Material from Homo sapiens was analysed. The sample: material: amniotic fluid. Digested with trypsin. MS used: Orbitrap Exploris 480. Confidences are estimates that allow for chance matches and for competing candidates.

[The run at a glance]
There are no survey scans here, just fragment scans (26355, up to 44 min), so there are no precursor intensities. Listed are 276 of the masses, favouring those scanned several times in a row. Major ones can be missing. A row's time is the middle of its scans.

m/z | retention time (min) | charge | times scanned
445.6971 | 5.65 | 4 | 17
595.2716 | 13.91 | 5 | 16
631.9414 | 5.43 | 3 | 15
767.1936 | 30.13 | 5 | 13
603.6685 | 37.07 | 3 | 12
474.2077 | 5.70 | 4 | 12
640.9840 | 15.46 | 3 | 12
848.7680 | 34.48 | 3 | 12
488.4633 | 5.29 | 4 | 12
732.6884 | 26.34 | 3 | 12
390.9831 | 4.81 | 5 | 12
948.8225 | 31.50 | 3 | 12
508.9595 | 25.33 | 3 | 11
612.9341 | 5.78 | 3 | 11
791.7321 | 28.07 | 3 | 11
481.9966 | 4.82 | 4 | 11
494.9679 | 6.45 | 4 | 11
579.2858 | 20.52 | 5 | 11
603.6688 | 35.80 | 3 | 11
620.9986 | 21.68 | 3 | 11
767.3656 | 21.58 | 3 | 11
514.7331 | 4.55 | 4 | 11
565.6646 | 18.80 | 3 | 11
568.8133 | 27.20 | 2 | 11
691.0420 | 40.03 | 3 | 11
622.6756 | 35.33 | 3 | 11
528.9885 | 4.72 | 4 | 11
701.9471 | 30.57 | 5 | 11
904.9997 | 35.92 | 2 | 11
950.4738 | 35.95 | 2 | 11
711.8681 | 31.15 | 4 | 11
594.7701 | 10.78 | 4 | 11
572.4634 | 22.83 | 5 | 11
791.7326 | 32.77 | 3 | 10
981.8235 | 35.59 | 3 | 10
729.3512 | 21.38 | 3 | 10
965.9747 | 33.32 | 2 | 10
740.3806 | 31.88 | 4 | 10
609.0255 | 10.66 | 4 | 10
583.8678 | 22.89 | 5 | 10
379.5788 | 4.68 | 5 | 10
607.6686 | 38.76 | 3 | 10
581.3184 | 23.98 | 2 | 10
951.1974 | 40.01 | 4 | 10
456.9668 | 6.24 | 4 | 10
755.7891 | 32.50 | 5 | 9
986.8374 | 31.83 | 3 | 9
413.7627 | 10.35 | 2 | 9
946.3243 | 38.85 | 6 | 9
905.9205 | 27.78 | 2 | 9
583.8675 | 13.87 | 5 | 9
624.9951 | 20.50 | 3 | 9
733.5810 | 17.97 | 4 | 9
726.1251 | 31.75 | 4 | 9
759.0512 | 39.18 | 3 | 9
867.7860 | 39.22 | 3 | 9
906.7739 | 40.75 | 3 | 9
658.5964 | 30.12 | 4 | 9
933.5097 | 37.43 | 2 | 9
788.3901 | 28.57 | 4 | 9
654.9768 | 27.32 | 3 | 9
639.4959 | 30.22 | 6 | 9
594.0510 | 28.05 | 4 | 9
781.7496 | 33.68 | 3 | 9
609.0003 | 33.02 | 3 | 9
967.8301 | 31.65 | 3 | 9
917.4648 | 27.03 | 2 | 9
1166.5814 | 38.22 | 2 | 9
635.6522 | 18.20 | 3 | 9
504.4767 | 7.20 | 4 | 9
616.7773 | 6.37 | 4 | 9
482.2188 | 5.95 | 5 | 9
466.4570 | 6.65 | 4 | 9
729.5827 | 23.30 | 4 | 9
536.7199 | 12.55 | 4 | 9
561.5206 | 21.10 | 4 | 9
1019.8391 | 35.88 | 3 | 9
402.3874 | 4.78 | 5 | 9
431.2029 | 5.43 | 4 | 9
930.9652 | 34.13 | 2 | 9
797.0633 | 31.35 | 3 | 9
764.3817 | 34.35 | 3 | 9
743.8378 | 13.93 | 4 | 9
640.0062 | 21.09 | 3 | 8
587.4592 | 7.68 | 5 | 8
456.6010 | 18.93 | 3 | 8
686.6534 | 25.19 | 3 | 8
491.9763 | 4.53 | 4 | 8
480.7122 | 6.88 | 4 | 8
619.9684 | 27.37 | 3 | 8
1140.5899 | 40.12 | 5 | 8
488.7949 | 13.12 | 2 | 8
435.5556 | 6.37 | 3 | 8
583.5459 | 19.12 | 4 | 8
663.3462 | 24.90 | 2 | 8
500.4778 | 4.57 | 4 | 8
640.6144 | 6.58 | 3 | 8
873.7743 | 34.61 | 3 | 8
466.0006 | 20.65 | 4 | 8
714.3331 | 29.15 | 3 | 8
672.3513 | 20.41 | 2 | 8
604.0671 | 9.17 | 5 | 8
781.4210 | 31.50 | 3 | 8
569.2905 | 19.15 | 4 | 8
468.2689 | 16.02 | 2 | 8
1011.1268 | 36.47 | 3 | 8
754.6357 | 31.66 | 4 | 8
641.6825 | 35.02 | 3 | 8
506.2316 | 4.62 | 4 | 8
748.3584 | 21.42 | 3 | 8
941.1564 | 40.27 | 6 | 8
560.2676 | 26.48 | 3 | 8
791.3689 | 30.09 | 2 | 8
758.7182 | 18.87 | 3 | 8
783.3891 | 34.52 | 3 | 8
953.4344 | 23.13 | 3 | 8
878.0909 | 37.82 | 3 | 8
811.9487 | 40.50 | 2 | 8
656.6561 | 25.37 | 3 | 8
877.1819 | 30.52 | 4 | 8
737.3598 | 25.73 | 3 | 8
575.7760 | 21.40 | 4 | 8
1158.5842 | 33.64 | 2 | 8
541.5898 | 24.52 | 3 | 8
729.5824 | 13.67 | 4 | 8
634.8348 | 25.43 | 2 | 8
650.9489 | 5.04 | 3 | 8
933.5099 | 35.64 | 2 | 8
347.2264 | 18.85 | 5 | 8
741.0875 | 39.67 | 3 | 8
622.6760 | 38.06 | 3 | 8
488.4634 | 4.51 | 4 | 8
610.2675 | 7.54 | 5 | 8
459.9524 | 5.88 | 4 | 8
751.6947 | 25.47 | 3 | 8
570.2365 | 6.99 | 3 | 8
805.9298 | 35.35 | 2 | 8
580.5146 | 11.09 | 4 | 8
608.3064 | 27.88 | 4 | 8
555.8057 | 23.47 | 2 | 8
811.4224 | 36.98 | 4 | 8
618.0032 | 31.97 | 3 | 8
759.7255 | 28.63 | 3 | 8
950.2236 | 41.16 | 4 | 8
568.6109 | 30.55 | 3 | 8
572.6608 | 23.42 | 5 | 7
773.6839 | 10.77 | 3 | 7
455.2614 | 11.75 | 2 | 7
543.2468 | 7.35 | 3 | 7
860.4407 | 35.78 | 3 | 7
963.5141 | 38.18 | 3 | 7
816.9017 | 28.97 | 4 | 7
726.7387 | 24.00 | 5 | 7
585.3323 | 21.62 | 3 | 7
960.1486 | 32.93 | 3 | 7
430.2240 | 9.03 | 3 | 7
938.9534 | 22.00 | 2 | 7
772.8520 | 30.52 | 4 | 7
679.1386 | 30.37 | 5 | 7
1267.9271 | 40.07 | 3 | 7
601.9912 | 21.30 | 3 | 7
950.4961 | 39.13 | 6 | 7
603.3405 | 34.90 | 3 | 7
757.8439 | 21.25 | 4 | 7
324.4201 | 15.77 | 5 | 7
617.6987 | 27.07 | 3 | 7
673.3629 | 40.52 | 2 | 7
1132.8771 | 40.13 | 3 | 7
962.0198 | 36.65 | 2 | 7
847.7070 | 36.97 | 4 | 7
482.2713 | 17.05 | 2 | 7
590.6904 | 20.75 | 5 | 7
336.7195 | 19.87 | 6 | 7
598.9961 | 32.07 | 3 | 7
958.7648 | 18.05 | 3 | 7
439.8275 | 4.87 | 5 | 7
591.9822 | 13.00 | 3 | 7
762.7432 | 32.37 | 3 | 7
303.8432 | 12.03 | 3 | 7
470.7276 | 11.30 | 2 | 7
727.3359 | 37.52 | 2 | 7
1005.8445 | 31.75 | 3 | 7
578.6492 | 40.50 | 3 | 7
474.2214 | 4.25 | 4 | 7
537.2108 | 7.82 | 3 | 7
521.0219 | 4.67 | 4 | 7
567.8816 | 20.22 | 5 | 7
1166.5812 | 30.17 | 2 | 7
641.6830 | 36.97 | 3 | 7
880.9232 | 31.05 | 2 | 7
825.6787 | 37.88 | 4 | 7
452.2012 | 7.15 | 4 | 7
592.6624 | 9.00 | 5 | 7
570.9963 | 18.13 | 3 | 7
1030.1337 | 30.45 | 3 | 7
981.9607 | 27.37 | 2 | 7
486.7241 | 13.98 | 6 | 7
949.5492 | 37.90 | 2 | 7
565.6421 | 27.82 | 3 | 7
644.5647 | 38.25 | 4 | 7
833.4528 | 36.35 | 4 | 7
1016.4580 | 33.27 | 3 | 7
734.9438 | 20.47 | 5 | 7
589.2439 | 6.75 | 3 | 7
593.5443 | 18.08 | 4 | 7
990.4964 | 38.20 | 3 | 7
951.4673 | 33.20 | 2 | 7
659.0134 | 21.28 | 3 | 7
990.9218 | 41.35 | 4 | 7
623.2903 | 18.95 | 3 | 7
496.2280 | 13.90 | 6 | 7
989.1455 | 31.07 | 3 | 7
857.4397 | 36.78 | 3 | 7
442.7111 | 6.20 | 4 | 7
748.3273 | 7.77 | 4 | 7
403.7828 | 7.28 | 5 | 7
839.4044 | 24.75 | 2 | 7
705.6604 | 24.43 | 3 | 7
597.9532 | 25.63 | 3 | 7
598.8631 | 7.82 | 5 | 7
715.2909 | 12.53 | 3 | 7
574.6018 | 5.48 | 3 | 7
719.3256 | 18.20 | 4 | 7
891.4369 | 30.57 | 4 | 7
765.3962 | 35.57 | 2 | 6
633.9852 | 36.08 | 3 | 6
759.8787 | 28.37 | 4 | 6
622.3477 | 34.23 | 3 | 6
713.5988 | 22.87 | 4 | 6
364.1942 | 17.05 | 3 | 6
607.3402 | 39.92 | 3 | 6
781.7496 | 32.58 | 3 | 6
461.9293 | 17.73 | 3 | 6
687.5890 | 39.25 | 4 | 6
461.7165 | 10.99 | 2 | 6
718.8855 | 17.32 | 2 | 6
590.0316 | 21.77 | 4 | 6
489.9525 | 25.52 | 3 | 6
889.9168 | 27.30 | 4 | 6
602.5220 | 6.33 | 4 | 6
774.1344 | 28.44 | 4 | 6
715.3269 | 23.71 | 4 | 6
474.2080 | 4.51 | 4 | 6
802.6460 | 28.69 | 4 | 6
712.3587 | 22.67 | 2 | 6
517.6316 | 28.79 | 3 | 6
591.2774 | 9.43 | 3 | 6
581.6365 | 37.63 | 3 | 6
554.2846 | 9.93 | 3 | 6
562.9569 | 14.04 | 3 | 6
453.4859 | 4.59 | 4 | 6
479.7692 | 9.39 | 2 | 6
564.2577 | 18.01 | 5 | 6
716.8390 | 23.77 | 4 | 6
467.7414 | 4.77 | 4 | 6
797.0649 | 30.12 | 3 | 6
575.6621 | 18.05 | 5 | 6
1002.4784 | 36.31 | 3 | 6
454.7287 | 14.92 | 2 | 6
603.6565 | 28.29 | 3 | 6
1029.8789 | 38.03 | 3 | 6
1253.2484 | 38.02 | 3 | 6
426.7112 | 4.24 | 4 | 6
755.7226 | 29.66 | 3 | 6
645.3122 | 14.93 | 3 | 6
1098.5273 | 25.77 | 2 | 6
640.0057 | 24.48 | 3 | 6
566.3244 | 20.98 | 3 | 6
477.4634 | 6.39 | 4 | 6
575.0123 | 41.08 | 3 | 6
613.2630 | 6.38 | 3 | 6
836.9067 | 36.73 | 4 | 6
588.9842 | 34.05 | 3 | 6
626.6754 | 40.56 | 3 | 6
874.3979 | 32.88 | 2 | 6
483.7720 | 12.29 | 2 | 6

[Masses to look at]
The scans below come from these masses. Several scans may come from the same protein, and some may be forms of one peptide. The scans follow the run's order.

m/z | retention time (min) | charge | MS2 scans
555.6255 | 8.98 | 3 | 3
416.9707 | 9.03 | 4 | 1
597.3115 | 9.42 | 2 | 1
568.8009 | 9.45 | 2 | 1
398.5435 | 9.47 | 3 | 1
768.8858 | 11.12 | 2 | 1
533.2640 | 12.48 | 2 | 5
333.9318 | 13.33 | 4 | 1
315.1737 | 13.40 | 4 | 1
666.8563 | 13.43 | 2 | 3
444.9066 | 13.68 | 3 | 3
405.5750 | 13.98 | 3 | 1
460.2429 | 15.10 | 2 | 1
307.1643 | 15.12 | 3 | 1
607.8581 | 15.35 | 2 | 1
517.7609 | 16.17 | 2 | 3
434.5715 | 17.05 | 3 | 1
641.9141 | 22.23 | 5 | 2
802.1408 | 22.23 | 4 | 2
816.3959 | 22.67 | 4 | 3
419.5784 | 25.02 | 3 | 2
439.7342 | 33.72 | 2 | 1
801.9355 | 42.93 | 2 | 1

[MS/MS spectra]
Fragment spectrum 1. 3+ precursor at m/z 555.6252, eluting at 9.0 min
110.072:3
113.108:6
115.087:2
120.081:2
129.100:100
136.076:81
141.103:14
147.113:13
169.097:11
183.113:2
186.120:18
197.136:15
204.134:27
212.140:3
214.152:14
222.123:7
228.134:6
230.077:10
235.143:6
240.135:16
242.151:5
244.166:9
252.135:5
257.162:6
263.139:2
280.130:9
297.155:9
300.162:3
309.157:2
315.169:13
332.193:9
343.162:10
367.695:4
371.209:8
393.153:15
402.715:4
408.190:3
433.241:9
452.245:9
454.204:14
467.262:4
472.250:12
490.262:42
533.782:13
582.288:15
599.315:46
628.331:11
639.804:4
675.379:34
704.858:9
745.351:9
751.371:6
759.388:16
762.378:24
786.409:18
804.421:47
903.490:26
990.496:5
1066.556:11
Best hit: KQINDYVEK(cam)GTQGK (fairly high)
From: Alpha-1-antitrypsin (SERPINA1, P01009)
Assignments: 136.076 is immonium Y, 147.113 is y1+, 204.134 is y2+, 228.134 is int IN, 230.077 is int ND, 235.143 is int YV-CO, 240.135 is b2-NH3+, 242.151 is int QI, 257.162 is b2+, 263.139 is int YV, 300.162 is b5++, 315.169 is y3-NH3+, 332.193 is y3+, 343.162 is int IND, 402.715 is y7++, 433.241 is y4+, 452.245 is y8++, 467.262 is b4-NH3+, 472.250 is y5-H2O+, 490.262 is y5+, 533.782 is y9++, 582.288 is b5-NH3+, 599.315 is b5+, 639.804 is y11-NH3++, 675.379 is y6+, 704.858 is y12++, 745.351 is b6-NH3+, 751.371 is b13-NH3++, 762.378 is b6+, 786.409 is y7-H2O+, 804.421 is y7+, 903.490 is y8+, 990.496 is b8+, 1066.556 is y9+

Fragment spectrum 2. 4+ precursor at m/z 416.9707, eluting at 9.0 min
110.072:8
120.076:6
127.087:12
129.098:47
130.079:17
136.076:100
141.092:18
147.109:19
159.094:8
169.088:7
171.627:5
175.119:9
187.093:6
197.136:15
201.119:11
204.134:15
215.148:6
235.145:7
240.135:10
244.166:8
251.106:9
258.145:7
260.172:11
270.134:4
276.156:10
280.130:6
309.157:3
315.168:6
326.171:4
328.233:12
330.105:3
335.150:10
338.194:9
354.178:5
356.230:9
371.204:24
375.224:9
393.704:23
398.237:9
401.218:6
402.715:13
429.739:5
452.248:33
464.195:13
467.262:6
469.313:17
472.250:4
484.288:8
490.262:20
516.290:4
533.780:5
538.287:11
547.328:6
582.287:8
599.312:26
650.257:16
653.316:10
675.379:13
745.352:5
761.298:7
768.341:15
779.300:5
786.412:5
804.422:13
Same neutral mass as scan 1, at another charge and at about the same time. The peaks in common include that scan's b5+, y2+, y5+, y6+, y7+, y7++, y8++ and y9++.
Best hit: KQINDYVEK(cam)GTQGK (medium)
From: Alpha-1-antitrypsin (SERPINA1, P01009), if the peptide is right
Assignments: 136.076 is immonium Y, 204.134 is y2+, 240.135 is b2-NH3+, 315.168 is y3-NH3+, 338.194 is y6++, 402.715 is y7++, 452.248 is y8++, 467.262 is b4-NH3+, 472.250 is y5-H2O+, 484.288 is b4+, 490.262 is y5+, 533.780 is y9++, 582.287 is b5-NH3+, 599.312 is b5+, 675.379 is y6+, 745.352 is b6-NH3+, 786.412 is y7-H2O+, 804.422 is y7+

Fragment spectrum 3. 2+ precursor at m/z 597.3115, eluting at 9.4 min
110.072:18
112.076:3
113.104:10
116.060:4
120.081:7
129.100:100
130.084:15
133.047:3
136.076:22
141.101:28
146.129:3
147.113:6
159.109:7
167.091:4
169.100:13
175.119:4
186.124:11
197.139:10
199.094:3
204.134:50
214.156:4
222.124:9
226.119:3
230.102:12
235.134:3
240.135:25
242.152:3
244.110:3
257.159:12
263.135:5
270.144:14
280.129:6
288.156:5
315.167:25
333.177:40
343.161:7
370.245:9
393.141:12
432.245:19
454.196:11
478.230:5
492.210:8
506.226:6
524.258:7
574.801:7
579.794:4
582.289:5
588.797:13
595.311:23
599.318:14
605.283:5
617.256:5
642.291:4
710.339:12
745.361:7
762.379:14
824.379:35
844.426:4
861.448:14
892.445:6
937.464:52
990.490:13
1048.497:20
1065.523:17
Relative to scan 1, the neutral mass is about 471.25 Da lighter. Shared peaks include that scan's b2+, b5+, b6+ and b8+. Moved by the same mass: scan 1's y6+ to 204.134 (y1+ here), y7+ to 333.177 (y2+ here), y8+ to 432.245 (y3+ here), y9+ to 595.311 (y4+ here).
Best hit: KQINDYVEK(cam) (medium); KQINDYVE(cam)K (very low)
From: Alpha-1-antitrypsin (SERPINA1, P01009), if the peptide is right
Assignments for the leading candidate: 136.076 is immonium Y, 186.124 is y1-H2O+, 204.134 is y1+, 214.156 is int QI-CO, 240.135 is b2-NH3+, 242.152 is int QI, 257.159 is b2+, 315.167 is y2-H2O+, 333.177 is y2+, 343.161 is int IND, 370.245 is b3+, 393.141 is int NDY, 432.245 is y3+, 492.210 is int NDYV, 506.226 is int INDY, 524.258 is y8-H2O++, 582.289 is b5-NH3+, 588.797 is p-NH3++, 595.311 is y4+, 599.318 is b5+, 710.339 is y5+, 762.379 is b6+, 824.379 is y6+, 844.426 is b7-NH3+, 861.448 is b7+, 937.464 is y7+, 990.490 is b8+, 1048.497 is y8-NH3+, 1065.523 is y8+

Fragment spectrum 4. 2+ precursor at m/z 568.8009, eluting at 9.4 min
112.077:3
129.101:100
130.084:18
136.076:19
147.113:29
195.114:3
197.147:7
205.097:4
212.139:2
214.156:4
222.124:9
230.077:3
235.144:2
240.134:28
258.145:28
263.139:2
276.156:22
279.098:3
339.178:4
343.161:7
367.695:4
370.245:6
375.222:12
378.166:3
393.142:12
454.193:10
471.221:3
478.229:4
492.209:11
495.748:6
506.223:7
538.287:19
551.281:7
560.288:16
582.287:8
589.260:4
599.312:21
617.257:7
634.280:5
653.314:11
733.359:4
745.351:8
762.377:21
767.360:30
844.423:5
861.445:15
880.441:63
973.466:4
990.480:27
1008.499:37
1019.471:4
Relative to scan 1, this peptide measures about 528.27 Da lighter. The peaks in common include scan 1's b5+, b6+, b8+ and y1+. Shifted by that mass: scan 1's y7+ to 276.156 (y2+ here), y8+ to 375.222 (y3+ here), y9+ to 538.287 (y4+ here).
Best hit: KQINDYVEK (high)
From: Alpha-1-antitrypsin (SERPINA1, P01009)
Assignments: 129.101 is y1-H2O+, 136.076 is immonium Y, 147.113 is y1+, 230.077 is int ND, 235.144 is int YV-CO, 240.134 is b2-NH3+, 258.145 is y2-H2O+, 263.139 is int YV, 276.156 is y2+, 279.098 is int DY, 343.161 is int IND, 370.245 is b3+, 375.222 is y3+, 378.166 is int DYV, 393.142 is int NDY, 471.221 is int QIND, 492.209 is int NDYV, 495.748 is b8++, 506.223 is int INDY, 538.287 is y4+, 560.288 is p-NH3++, 582.287 is b5-NH3+, 599.312 is b5+, 653.314 is y5+, 745.351 is b6-NH3+, 762.377 is b6+, 767.360 is y6+, 844.423 is b7-NH3+, 861.445 is b7+, 880.441 is y7+, 973.466 is b8-NH3+, 990.480 is b8+, 1008.499 is y8+

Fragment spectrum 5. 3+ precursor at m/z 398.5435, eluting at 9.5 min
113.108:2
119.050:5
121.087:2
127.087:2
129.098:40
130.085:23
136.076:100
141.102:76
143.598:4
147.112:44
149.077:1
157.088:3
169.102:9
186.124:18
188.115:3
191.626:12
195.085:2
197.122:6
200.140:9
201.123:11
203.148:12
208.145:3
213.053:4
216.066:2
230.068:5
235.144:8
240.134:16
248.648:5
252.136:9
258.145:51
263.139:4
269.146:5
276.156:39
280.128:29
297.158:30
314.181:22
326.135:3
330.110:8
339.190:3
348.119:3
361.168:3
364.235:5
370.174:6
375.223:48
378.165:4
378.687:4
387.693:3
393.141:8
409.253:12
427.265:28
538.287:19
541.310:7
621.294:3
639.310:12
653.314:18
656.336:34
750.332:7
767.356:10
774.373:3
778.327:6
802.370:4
Against scan 4, the neutral mass is about 57.02 Da heavier. Recurring here: scan 4's y1+, y2+, y3+, y4+, y5+ and y6+. Moved by the same mass: scan 4's b3+ to 427.265, b5+ to 656.336.
Best hit: (cam)-KQINDYVEK (low); K(cam)QINDYVEK (very low)
From: Alpha-1-antitrypsin (SERPINA1, P01009)
Assignments for the leading candidate: 130.085 is y1-NH3+, 136.076 is immonium Y, 147.112 is y1+, 186.124 is b1+, 188.115 is y3++, 235.144 is int YV-CO, 258.145 is y2-H2O+, 263.139 is int YV, 276.156 is y2+, 297.158 is b2-NH3+, 314.181 is b2+, 375.223 is y3+, 378.165 is int DYV, 393.141 is int NDY, 409.253 is b3-H2O+, 427.265 is b3+, 538.287 is y4+, 541.310 is b4+, 639.310 is b5-NH3+, 653.314 is y5+, 656.336 is b5+, 750.332 is y6-NH3+, 767.356 is y6+, 802.370 is b6-NH3+

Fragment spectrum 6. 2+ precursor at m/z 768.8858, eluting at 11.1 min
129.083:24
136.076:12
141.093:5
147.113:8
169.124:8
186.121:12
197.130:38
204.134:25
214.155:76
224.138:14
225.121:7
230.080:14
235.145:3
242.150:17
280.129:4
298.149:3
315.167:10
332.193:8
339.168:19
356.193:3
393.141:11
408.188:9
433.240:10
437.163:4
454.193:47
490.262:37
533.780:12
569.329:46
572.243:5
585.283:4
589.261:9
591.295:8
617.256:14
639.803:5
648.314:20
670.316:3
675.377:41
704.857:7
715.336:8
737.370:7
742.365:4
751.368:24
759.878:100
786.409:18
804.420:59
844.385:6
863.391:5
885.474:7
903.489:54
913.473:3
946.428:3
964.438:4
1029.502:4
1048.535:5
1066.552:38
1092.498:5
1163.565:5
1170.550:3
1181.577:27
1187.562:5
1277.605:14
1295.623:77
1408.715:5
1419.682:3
Compared with scan 1, this peptide measures about 128.10 Da lighter. The peaks in common include that scan's y4+, y5+, y6+, y7+, y8+, y9+, y9++ and y12++.
Best hit: QINDYVEK(cam)GTQGK (fairly high)
From: Alpha-1-antitrypsin (SERPINA1, P01009)
Assignments: 136.076 is immonium Y, 147.113 is y1+, 204.134 is y2+, 214.155 is a2+, 224.138 is b2-H2O+, 225.121 is b2-NH3+, 242.150 is b2+, 315.167 is y3-NH3+, 332.193 is y3+, 339.168 is b3-NH3+, 356.193 is b3+, 393.141 is int NDY, 433.240 is y4+, 454.193 is b4-NH3+, 490.262 is y5+, 533.780 is y9++, 591.295 is y10++, 617.256 is b5-NH3+, 639.803 is y11-NH3++, 648.314 is y11++, 675.377 is y6+, 704.857 is y12++, 715.336 is b6-H2O+, 759.878 is p-H2O++, 786.409 is y7-H2O+, 804.420 is y7+, 844.385 is b7-H2O+, 885.474 is y8-H2O+, 903.489 is y8+, 1029.502 is b8-H2O+, 1048.535 is y9-H2O+, 1066.552 is y9+, 1163.565 is y10-H2O+, 1181.577 is y10+, 1187.562 is b10-H2O+, 1277.605 is y11-H2O+, 1295.623 is y11+, 1408.715 is y12+

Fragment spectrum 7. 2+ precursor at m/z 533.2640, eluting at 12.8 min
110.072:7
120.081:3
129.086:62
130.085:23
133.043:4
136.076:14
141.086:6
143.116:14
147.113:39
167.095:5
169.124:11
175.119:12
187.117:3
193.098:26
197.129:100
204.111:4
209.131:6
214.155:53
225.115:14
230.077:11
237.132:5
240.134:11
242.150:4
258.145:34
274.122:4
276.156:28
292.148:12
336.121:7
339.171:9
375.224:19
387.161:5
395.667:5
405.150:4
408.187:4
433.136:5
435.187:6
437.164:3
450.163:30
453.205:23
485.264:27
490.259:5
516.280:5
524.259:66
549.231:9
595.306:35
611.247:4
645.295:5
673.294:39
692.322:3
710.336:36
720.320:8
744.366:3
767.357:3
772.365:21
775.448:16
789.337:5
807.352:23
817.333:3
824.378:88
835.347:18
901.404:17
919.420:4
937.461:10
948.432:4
Best hit: no confident match

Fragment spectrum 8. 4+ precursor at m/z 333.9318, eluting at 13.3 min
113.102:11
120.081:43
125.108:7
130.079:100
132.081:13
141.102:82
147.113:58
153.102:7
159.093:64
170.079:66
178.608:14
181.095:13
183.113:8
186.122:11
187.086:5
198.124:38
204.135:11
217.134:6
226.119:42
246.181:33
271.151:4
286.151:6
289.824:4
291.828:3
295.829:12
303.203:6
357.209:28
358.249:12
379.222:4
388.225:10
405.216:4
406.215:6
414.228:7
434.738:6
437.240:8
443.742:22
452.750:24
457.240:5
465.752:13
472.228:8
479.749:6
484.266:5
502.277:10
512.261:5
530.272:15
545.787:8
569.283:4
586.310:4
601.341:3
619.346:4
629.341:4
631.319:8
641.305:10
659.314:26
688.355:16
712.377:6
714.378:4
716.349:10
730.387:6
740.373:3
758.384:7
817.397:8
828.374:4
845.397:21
Best hit: GK(cam)WERPFEVK (low); (cam)-GKWERPFEVK (very low)
From: Alpha-1-antitrypsin (SERPINA1, P01009), if the peptide is right
Assignments for the leading candidate: 120.081 is immonium F, 147.113 is y1+, 159.093 is immonium W, 226.119 is b2-NH3+, 246.181 is y2+, 379.222 is y6-H2O++, 388.225 is y6++, 406.215 is b6++, 443.742 is y7-H2O++, 452.750 is y7++, 472.228 is int WER, 479.749 is b7++, 530.272 is int ERPF, 545.787 is y8++, 569.283 is int WERP, 601.341 is y5-H2O+, 619.346 is y5+, 629.341 is y9-H2O++

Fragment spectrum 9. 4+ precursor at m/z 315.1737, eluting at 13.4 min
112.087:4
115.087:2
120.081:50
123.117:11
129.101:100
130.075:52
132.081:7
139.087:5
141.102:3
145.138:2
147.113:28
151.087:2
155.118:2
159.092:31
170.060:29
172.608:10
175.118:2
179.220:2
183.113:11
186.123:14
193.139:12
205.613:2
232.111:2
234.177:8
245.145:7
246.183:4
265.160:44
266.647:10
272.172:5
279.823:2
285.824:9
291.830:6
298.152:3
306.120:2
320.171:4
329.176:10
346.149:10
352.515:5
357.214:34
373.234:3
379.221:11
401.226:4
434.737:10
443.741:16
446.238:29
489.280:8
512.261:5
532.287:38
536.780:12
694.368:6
Best hit: GKWERPFE(-h2o)VK (medium); GKWE(-h2o)RPFEVK (very low)
From: Alpha-1-antitrypsin (SERPINA1, P01009)
Assignments for the leading candidate: 112.087 is immonium R-NH3, 120.081 is immonium F, 129.101 is y1-H2O+, 147.113 is y1+, 159.092 is immonium W, 186.123 is b2+, 246.183 is y2+, 320.171 is b5-H2O++, 329.176 is b5++, 357.214 is y3+, 379.221 is y6++, 401.226 is int RPF, 434.737 is y7-H2O++, 443.741 is y7++, 512.261 is int RPFE(-h2o), 536.780 is y8++

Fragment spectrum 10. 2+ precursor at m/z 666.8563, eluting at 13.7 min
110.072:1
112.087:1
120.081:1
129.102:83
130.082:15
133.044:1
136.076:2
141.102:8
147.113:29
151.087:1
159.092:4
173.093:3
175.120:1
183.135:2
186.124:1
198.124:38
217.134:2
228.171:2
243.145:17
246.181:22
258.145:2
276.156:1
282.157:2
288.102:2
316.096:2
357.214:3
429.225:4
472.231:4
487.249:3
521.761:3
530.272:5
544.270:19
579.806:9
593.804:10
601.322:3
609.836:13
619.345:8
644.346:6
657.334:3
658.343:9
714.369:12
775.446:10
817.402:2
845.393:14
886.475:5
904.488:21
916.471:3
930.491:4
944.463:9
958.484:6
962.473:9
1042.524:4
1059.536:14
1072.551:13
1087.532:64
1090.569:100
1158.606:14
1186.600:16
Best hit: (cam)-GKWERPFEVK (fairly high)
From: Alpha-1-antitrypsin (SERPINA1, P01009)
Assignments: 112.087 is immonium R-NH3, 120.081 is immonium F, 129.102 is y1-H2O+, 147.113 is y1+, 159.092 is immonium W, 228.171 is y2-H2O+, 243.145 is b2+, 246.181 is y2+, 357.214 is y3-H2O+, 429.225 is b3+, 472.231 is int WER, 530.272 is int ERPF, 544.270 is b8++, 593.804 is b9++, 601.322 is y9-NH3++, 609.836 is y9++, 619.345 is y5+, 658.343 is p-NH3++, 714.369 is b5+, 775.446 is y6+, 886.475 is y7-H2O+, 904.488 is y7+, 930.491 is a7+, 958.484 is b7+, 1059.536 is a8+, 1072.551 is y8-H2O+, 1087.532 is b8+, 1090.569 is y8+, 1158.606 is a9+, 1186.600 is b9+

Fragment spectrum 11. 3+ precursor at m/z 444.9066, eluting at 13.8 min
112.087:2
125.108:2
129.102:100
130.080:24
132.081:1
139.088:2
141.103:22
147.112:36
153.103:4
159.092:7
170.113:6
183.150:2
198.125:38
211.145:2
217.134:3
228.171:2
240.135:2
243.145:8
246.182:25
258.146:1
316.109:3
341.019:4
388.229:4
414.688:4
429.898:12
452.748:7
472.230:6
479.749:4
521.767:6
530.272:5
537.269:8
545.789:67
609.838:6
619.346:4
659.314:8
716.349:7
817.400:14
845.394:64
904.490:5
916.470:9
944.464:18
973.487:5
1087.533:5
Same neutral mass as scan 10, at another charge and at about the same time. Recurring here: that scan's b2+, b8+, y1+, y2+, y5+, y7+ and y9++.
Best hit: (cam)-GKWERPFEVK (low); GK(cam)WERPFEVK (very low)
From: Alpha-1-antitrypsin (SERPINA1, P01009)
Assignments for the leading candidate: 112.087 is immonium R-NH3, 129.102 is y1-H2O+, 147.112 is y1+, 159.092 is immonium W, 228.171 is y2-H2O+, 243.145 is b2+, 246.182 is y2+, 388.229 is y6++, 452.748 is y7++, 472.230 is int WER, 479.749 is b7++, 530.272 is int ERPF, 545.789 is y8++, 609.838 is y9++, 619.346 is y5+, 904.490 is y7+, 1087.533 is b8+

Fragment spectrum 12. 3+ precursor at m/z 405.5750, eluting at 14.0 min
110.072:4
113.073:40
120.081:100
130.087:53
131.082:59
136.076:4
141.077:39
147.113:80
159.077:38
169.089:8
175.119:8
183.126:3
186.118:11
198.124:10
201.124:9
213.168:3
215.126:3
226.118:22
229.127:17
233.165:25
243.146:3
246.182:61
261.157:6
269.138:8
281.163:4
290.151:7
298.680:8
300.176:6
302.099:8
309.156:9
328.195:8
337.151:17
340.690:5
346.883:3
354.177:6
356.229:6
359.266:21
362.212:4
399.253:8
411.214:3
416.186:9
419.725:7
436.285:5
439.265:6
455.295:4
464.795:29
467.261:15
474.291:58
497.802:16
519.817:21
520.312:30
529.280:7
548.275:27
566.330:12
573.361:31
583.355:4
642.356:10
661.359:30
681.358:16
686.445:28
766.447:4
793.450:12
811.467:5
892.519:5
Best hit: GTQGK(cam)IVDLVK (fairly high)
From: Alpha-1-antitrypsin (SERPINA1, P01009)
Assignments: 130.087 is y1-NH3+, 131.082 is a2+, 147.113 is y1+, 159.077 is b2+, 243.146 is int GK(cam), 246.182 is y2+, 356.229 is int GK(cam)I, 359.266 is y3+, 362.212 is b7-H2O++, 419.725 is b8-H2O++, 436.285 is y7++, 455.295 is int GK(cam)IV, 464.795 is y8++, 474.291 is y4+, 519.817 is y9-H2O++, 520.312 is y9-NH3++, 573.361 is y5+, 642.356 is b6+, 686.445 is y6+

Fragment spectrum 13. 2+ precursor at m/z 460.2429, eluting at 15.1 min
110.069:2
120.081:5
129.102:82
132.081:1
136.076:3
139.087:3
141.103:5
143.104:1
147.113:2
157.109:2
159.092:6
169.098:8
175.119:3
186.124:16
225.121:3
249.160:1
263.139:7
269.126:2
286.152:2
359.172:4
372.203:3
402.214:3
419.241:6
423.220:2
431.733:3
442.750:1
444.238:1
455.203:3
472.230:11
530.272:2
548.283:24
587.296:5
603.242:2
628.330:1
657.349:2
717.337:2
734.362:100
Best hit: GKWERPF (high)
From: Alpha-1-antitrypsin (SERPINA1, P01009)
Assignments: 120.081 is immonium F, 159.092 is immonium W, 169.098 is b2-NH3+, 186.124 is b2+, 263.139 is y2+, 286.152 is int ER, 359.172 is y5-NH3++, 372.203 is b3+, 402.214 is y3-NH3+, 419.241 is y3+, 423.220 is y6-NH3++, 431.733 is y6++, 472.230 is int WER, 530.272 is y4-H2O+, 548.283 is y4+, 657.349 is b5+, 717.337 is y5-NH3+, 734.362 is y5+

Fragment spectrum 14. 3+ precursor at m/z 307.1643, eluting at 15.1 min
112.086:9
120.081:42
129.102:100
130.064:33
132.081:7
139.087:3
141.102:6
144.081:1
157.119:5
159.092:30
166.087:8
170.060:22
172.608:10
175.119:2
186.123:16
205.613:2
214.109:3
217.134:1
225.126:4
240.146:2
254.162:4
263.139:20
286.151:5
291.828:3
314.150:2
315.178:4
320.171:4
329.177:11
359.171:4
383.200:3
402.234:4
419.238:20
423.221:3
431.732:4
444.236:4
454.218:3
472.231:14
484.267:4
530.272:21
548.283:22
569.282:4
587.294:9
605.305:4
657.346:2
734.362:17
The same neutral mass as scan 13, at another charge and at about the same time. Recurring here: that scan's b2+, b5+, y2+, y3+, y4+, y5+ and y6++.
Best hit: GKWERPF (high)
From: Alpha-1-antitrypsin (SERPINA1, P01009)
Assignments: 112.086 is immonium R-NH3, 120.081 is immonium F, 159.092 is immonium W, 166.087 is y1+, 186.123 is b2+, 254.162 is int RP, 263.139 is y2+, 286.151 is int ER, 320.171 is b5-H2O++, 329.177 is b5++, 359.171 is y5-NH3++, 419.238 is y3+, 423.221 is y6-NH3++, 431.732 is y6++, 454.218 is int WER-H2O, 472.231 is int WER, 530.272 is y4-H2O+, 548.283 is y4+, 569.282 is int WERP, 657.346 is b5+, 734.362 is y5+

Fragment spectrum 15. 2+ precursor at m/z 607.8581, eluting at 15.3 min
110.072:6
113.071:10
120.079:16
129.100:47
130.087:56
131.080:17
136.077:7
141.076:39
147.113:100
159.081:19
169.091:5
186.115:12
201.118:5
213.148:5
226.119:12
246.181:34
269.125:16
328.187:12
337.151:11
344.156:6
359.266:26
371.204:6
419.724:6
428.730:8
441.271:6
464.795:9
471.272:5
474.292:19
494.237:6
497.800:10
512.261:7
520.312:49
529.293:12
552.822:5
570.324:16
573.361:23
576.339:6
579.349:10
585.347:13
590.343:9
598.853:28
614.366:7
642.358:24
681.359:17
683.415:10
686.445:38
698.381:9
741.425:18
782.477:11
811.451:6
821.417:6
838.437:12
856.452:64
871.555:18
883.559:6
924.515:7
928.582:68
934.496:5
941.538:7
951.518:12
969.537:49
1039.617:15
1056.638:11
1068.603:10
Same neutral mass as scan 12, at another charge. The peaks in common include scan 12's b6+, y1+, y2+, y3+, y4+, y5+, y6+ and y8++.
Best hit: GTQGK(cam)IVDLVK (fairly high)
From: Alpha-1-antitrypsin (SERPINA1, P01009)
Assignments: 130.087 is y1-NH3+, 131.080 is a2+, 147.113 is y1+, 246.181 is y2+, 269.125 is b3-H2O+, 328.187 is int IVD, 344.156 is b4+, 359.266 is y3+, 371.204 is int QGK(cam), 419.724 is b8-H2O++, 428.730 is b8++, 441.271 is int IVDL, 464.795 is y8++, 474.292 is y4+, 520.312 is y9-NH3++, 573.361 is y5+, 579.349 is y10++, 598.853 is p-H2O++, 614.366 is a6+, 642.358 is b6+, 686.445 is y6+, 741.425 is b7+, 838.437 is b8-H2O+, 856.452 is b8+, 871.555 is y7+, 928.582 is y8+, 941.538 is a9+, 951.518 is b9-H2O+, 969.537 is b9+, 1039.617 is y9-NH3+, 1056.638 is y9+, 1068.603 is b10+

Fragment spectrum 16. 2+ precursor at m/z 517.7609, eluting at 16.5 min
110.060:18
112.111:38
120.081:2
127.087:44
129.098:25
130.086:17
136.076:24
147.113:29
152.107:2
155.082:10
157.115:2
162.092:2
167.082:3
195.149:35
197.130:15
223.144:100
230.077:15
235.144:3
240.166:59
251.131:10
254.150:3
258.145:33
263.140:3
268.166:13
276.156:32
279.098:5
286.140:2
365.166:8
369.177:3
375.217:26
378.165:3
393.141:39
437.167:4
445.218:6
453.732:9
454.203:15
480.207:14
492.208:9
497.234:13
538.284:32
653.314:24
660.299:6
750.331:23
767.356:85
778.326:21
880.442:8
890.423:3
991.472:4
Relative to scan 4, the neutral mass is about 102.08 Da lighter. Shared peaks include that scan's y1+, y2+, y4+, y5+, y6+ and y7+. Shifted by that mass: scan 4's b3+ to 268.166 (b2+ here), b5+ to 497.234 (b4+ here), b6+ to 660.299 (b5+ here).
Best hit: (+26)-QINDYVEK (fairly high)
From: Alpha-1-antitrypsin (SERPINA1, P01009)
Assignments: 127.087 is a1+, 130.086 is y1-NH3+, 136.076 is immonium Y, 147.113 is y1+, 155.082 is b1+, 230.077 is int ND, 235.144 is int YV-CO, 258.145 is y2-H2O+, 263.140 is int YV, 268.166 is b2+, 276.156 is y2+, 279.098 is int DY, 378.165 is int DYV, 393.141 is int NDY, 480.207 is b4-NH3+, 492.208 is int NDYV, 497.234 is b4+, 538.284 is y4+, 653.314 is y5+, 660.299 is b5+, 750.331 is y6-NH3+, 767.356 is y6+, 880.442 is y7+

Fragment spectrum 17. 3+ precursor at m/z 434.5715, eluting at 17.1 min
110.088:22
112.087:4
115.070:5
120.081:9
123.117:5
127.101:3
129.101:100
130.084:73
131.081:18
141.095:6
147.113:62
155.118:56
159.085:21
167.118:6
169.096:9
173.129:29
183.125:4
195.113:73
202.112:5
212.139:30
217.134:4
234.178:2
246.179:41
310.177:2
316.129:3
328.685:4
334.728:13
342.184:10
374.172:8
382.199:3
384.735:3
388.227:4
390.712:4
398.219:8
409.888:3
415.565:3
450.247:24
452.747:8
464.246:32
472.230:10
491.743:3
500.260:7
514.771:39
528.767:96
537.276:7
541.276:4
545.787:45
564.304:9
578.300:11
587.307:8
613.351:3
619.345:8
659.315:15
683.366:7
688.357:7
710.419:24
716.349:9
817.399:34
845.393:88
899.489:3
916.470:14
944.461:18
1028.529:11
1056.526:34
Relative to scan 10, the neutral mass is about 31.01 Da lighter. Recurring here: scan 10's y1+, y2+ and y5+. Moved by the same mass, divided by the ion's charge: scan 10's b2+ to 212.139, b3+ to 398.219, b5+ to 683.366, b8+ to 1056.526, b8++ to 528.767.
Best hit: (+26)-GKWERPFEVK (fairly high)
From: Alpha-1-antitrypsin (SERPINA1, P01009)
Assignments: 112.087 is immonium R-NH3, 120.081 is immonium F, 129.101 is y1-H2O+, 130.084 is y1-NH3+, 147.113 is y1+, 195.113 is b2-NH3+, 212.139 is b2+, 246.179 is y2+, 310.177 is y5++, 316.129 is int WE, 342.184 is b5++, 374.172 is int PFE, 382.199 is b6-NH3++, 388.227 is y6++, 390.712 is b6++, 398.219 is b3+, 452.747 is y7++, 464.246 is b7++, 472.230 is int WER, 528.767 is b8++, 537.276 is y8-NH3++, 545.787 is y8++, 578.300 is b9++, 619.345 is y5+, 683.366 is b5+, 1028.529 is a8+, 1056.526 is b8+

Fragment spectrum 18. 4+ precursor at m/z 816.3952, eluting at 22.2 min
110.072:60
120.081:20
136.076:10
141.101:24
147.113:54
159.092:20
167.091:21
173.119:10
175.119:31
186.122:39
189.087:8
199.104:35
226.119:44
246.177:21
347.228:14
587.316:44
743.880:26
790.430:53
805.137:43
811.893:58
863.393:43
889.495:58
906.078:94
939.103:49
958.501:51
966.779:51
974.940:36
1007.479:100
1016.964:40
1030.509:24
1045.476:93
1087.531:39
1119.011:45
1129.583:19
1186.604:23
Best hit: GKWERPFEVK(glut)DTEEEDFHVDQVTTVK (fairly high)
From: Alpha-1-antitrypsin (SERPINA1, P01009)
Assignments: 110.072 is immonium H, 120.081 is immonium F, 147.113 is y1+, 159.092 is immonium W, 186.122 is b2+, 246.177 is y2+, 347.228 is y3+, 587.316 is y10++, 743.880 is b11++, 790.430 is y7+, 811.893 is p-H2O++++, 863.393 is b20+++, 889.495 is y8+, 906.078 is b21+++, 939.103 is b22+++, 1030.509 is b8+, 1045.476 is b16++, 1119.011 is b17++, 1129.583 is b9+

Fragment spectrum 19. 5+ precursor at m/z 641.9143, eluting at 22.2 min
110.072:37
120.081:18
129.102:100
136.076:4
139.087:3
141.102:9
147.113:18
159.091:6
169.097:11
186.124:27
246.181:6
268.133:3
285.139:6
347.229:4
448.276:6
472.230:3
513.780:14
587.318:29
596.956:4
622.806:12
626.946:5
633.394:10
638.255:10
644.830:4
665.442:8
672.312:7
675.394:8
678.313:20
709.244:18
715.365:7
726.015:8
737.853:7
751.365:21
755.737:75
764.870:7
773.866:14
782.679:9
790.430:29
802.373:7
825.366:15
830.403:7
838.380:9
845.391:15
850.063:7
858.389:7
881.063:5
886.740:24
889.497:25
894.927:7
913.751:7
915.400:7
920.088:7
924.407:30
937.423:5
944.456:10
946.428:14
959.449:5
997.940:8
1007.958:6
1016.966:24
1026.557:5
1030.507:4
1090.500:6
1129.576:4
Against scan 18, the neutral mass is about 57.02 Da lighter. Recurring here: scan 18's b8+, b9+, y1+, y2+, y3+, y7+, y8+ and y10++. Moved by the same mass, divided by the ion's charge: scan 18's b11++ to 715.365, b16++ to 1016.966, b17++ to 1090.500, b22+++ to 920.088.
Best hit: GKWERPFEVK(cam)DTEEEDFHVDQVTTVK (fairly high)
From: Alpha-1-antitrypsin (SERPINA1, P01009)
Assignments: 110.072 is immonium H, 120.081 is immonium F, 129.102 is y1-H2O+, 147.113 is y1+, 159.091 is immonium W, 169.097 is b2-NH3+, 186.124 is b2+, 246.181 is y2+, 347.229 is y3+, 448.276 is y4+, 472.230 is int WER, 513.780 is y9++, 587.318 is y10++, 596.956 is b14+++, 644.830 is y11++, 675.394 is y6+, 678.313 is b16+++, 715.365 is b11++, 726.015 is y18+++, 764.870 is y13-H2O++, 773.866 is y13++, 790.430 is y7+, 830.403 is b13++, 889.497 is y8+, 894.927 is b14++, 920.088 is b22+++, 937.423 is y16-H2O++, 946.428 is y16++, 959.449 is b15++, 1007.958 is b16-H2O++, 1016.966 is b16++, 1026.557 is y9+, 1030.507 is b8+, 1090.500 is b17++, 1129.576 is b9+

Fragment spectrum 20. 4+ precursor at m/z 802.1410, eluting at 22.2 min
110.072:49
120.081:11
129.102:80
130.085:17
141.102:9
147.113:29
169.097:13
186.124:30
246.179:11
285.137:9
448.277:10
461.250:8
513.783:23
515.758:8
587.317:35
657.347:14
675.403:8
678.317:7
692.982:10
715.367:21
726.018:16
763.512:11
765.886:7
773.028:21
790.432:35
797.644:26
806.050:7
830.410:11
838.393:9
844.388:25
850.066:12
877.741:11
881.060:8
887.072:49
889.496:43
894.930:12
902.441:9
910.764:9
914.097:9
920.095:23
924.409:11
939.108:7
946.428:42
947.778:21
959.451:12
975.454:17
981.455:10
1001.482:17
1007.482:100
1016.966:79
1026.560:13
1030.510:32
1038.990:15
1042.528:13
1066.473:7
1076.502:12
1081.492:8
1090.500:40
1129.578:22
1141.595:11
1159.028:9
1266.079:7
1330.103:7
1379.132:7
The same neutral mass as scan 19, in a different charge state and at about the same time. The peaks in common include scan 19's y6+, y7+, y8+, y9+, y9++, y10++, y16++ and y18+++.
Best hit: GKWERPFEVK(cam)DTEEEDFHVDQVTTVK (fairly high)
From: Alpha-1-antitrypsin (SERPINA1, P01009)
Assignments: 110.072 is immonium H, 120.081 is immonium F, 129.102 is y1-H2O+, 130.085 is y1-NH3+, 147.113 is y1+, 169.097 is b2-NH3+, 186.124 is b2+, 246.179 is y2+, 285.137 is int FH, 448.277 is y4+, 513.783 is y9++, 515.758 is b8++, 587.317 is y10++, 657.347 is b5+, 675.403 is y6+, 678.317 is b16+++, 715.367 is b11++, 726.018 is y18+++, 765.886 is b12++, 773.028 is b18+++, 790.432 is y7+, 797.644 is p-H2O++++, 806.050 is b19+++, 830.410 is b13++, 838.393 is y14++, 844.388 is b20+++, 887.072 is b21+++, 889.496 is y8+, 894.930 is b14++, 902.441 is y22+++, 920.095 is b22+++, 946.428 is y16++, 959.451 is b15++, 1007.482 is y24+++, 1016.966 is b16++, 1026.560 is y9+, 1030.510 is b8+, 1038.990 is y17++, 1081.492 is b17-H2O++, 1090.500 is b17++, 1129.578 is b9+, 1159.028 is b18++, 1266.079 is b20++, 1330.103 is b21++

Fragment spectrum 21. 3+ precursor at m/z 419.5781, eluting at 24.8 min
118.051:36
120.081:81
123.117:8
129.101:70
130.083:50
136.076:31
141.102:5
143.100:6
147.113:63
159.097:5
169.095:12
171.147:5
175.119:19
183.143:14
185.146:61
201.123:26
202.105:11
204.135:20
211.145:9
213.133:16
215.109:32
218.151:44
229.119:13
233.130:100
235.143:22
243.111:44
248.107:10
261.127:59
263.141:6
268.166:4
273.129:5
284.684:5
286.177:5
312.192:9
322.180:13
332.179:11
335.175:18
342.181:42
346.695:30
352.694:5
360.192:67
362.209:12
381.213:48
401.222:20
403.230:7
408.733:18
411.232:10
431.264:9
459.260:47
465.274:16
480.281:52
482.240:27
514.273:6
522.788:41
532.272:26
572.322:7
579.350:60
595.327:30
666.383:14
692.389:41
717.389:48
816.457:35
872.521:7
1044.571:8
Best hit: IVDLVK(cam)ELDR (low)
From: Alpha-1-antitrypsin (SERPINA1, P01009), if the peptide is right
Assignments: 175.119 is y1+, 403.230 is y3+, 408.733 is y6++, 465.274 is y7++, 514.273 is y8-NH3++, 522.788 is y8++, 532.272 is y4+, 572.322 is y9++, 717.389 is y5+, 816.457 is y6+, 1044.571 is y8+

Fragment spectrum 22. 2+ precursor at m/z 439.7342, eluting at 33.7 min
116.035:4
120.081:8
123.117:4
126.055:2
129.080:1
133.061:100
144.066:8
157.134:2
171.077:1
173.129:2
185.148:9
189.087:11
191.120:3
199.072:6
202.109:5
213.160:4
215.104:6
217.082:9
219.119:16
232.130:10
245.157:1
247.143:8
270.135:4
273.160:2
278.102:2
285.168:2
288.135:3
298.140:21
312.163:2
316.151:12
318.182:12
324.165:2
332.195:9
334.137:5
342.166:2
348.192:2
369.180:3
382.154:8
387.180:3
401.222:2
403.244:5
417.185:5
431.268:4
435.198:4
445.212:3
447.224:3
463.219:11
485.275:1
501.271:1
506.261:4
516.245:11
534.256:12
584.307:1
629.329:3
Best hit: DTVFALVN (high)
From: Alpha-1-antitrypsin (SERPINA1, P01009)
Assignments: 116.035 is y1-NH3+, 120.081 is immonium F, 133.061 is y1+, 189.087 is a2+, 199.072 is b2-H2O+, 213.160 is int LV, 215.104 is y2-NH3+, 217.082 is b2+, 232.130 is y2+, 247.143 is int VF, 298.140 is b3-H2O+, 316.151 is b3+, 318.182 is int VFA, 332.195 is int FAL, 348.192 is int TVF, 431.268 is int VFAL, 445.212 is b4-H2O+, 463.219 is b4+, 506.261 is a5+, 516.245 is b5-H2O+, 534.256 is b5+, 629.329 is b6-H2O+

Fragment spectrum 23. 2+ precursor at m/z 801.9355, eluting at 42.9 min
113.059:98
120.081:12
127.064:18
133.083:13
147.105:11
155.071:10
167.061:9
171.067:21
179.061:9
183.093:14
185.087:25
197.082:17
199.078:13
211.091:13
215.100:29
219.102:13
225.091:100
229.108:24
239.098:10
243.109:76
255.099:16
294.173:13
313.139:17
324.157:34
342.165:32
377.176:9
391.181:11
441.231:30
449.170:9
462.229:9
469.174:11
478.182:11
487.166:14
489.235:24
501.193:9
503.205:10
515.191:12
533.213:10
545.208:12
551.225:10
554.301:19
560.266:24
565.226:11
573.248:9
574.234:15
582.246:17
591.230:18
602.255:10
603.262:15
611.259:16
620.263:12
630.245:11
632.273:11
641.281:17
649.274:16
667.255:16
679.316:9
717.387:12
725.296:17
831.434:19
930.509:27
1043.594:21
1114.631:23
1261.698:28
Best hit: (+26)-DTVFALVNYIFFK (fairly high)
From: Alpha-1-antitrypsin (SERPINA1, P01009)
Assignments: 120.081 is immonium F, 215.100 is a2+, 324.157 is b3-H2O+, 342.165 is b3+, 489.235 is b4+, 560.266 is b5+, 831.434 is y6+, 930.509 is y7+, 1043.594 is y8+, 1114.631 is y9+, 1261.698 is y10+

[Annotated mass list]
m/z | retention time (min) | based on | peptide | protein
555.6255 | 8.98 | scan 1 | KQINDYVEK(cam)GTQGK | SERPINA1
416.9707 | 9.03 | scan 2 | KQINDYVEK(cam)GTQGK (uncertain) | SERPINA1, if the peptide is right
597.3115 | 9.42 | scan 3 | KQINDYVEK(cam) (uncertain) | SERPINA1, if the peptide is right
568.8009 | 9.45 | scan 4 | KQINDYVEK | SERPINA1
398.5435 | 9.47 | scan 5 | (cam)-KQINDYVEK (site uncertain) | SERPINA1
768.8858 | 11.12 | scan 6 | QINDYVEK(cam)GTQGK | SERPINA1
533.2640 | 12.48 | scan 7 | unknown | -
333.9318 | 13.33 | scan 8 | GK(cam)WERPFEVK (only a guess) | SERPINA1, if the peptide is right
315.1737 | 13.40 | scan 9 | GKWERPFE(-h2o)VK (site uncertain) | SERPINA1
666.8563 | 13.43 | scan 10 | (cam)-GKWERPFEVK | SERPINA1
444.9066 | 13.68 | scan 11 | (cam)-GKWERPFEVK (site uncertain) | SERPINA1
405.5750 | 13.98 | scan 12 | GTQGK(cam)IVDLVK | SERPINA1
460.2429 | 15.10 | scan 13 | GKWERPF | SERPINA1
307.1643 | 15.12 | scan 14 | GKWERPF | SERPINA1
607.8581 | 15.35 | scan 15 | GTQGK(cam)IVDLVK | SERPINA1
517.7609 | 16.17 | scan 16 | (+26)-QINDYVEK | SERPINA1
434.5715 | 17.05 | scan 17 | (+26)-GKWERPFEVK | SERPINA1
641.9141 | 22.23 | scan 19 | GKWERPFEVK(cam)DTEEEDFHVDQVTTVK | SERPINA1
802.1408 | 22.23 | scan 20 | GKWERPFEVK(cam)DTEEEDFHVDQVTTVK | SERPINA1
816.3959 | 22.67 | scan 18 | GKWERPFEVK(glut)DTEEEDFHVDQVTTVK | SERPINA1
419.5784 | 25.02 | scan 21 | IVDLVK(cam)ELDR (only a guess) | SERPINA1, if the peptide is right
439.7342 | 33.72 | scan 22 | DTVFALVN | SERPINA1
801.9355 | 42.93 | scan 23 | (+26)-DTVFALVNYIFFK | SERPINA1

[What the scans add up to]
- Scans 1, 4, 5, 6, 9, 10, 11, 12, 13, 14, 15, 16, 17, 18, 19, 20, 22 and 23: 10 peptides of Alpha-1-antitrypsin (SERPINA1, P01009). These scans cover residues 179-198 and 203-241 of its 418 residues. Scans 2, 3, 8 and 21 may belong here too.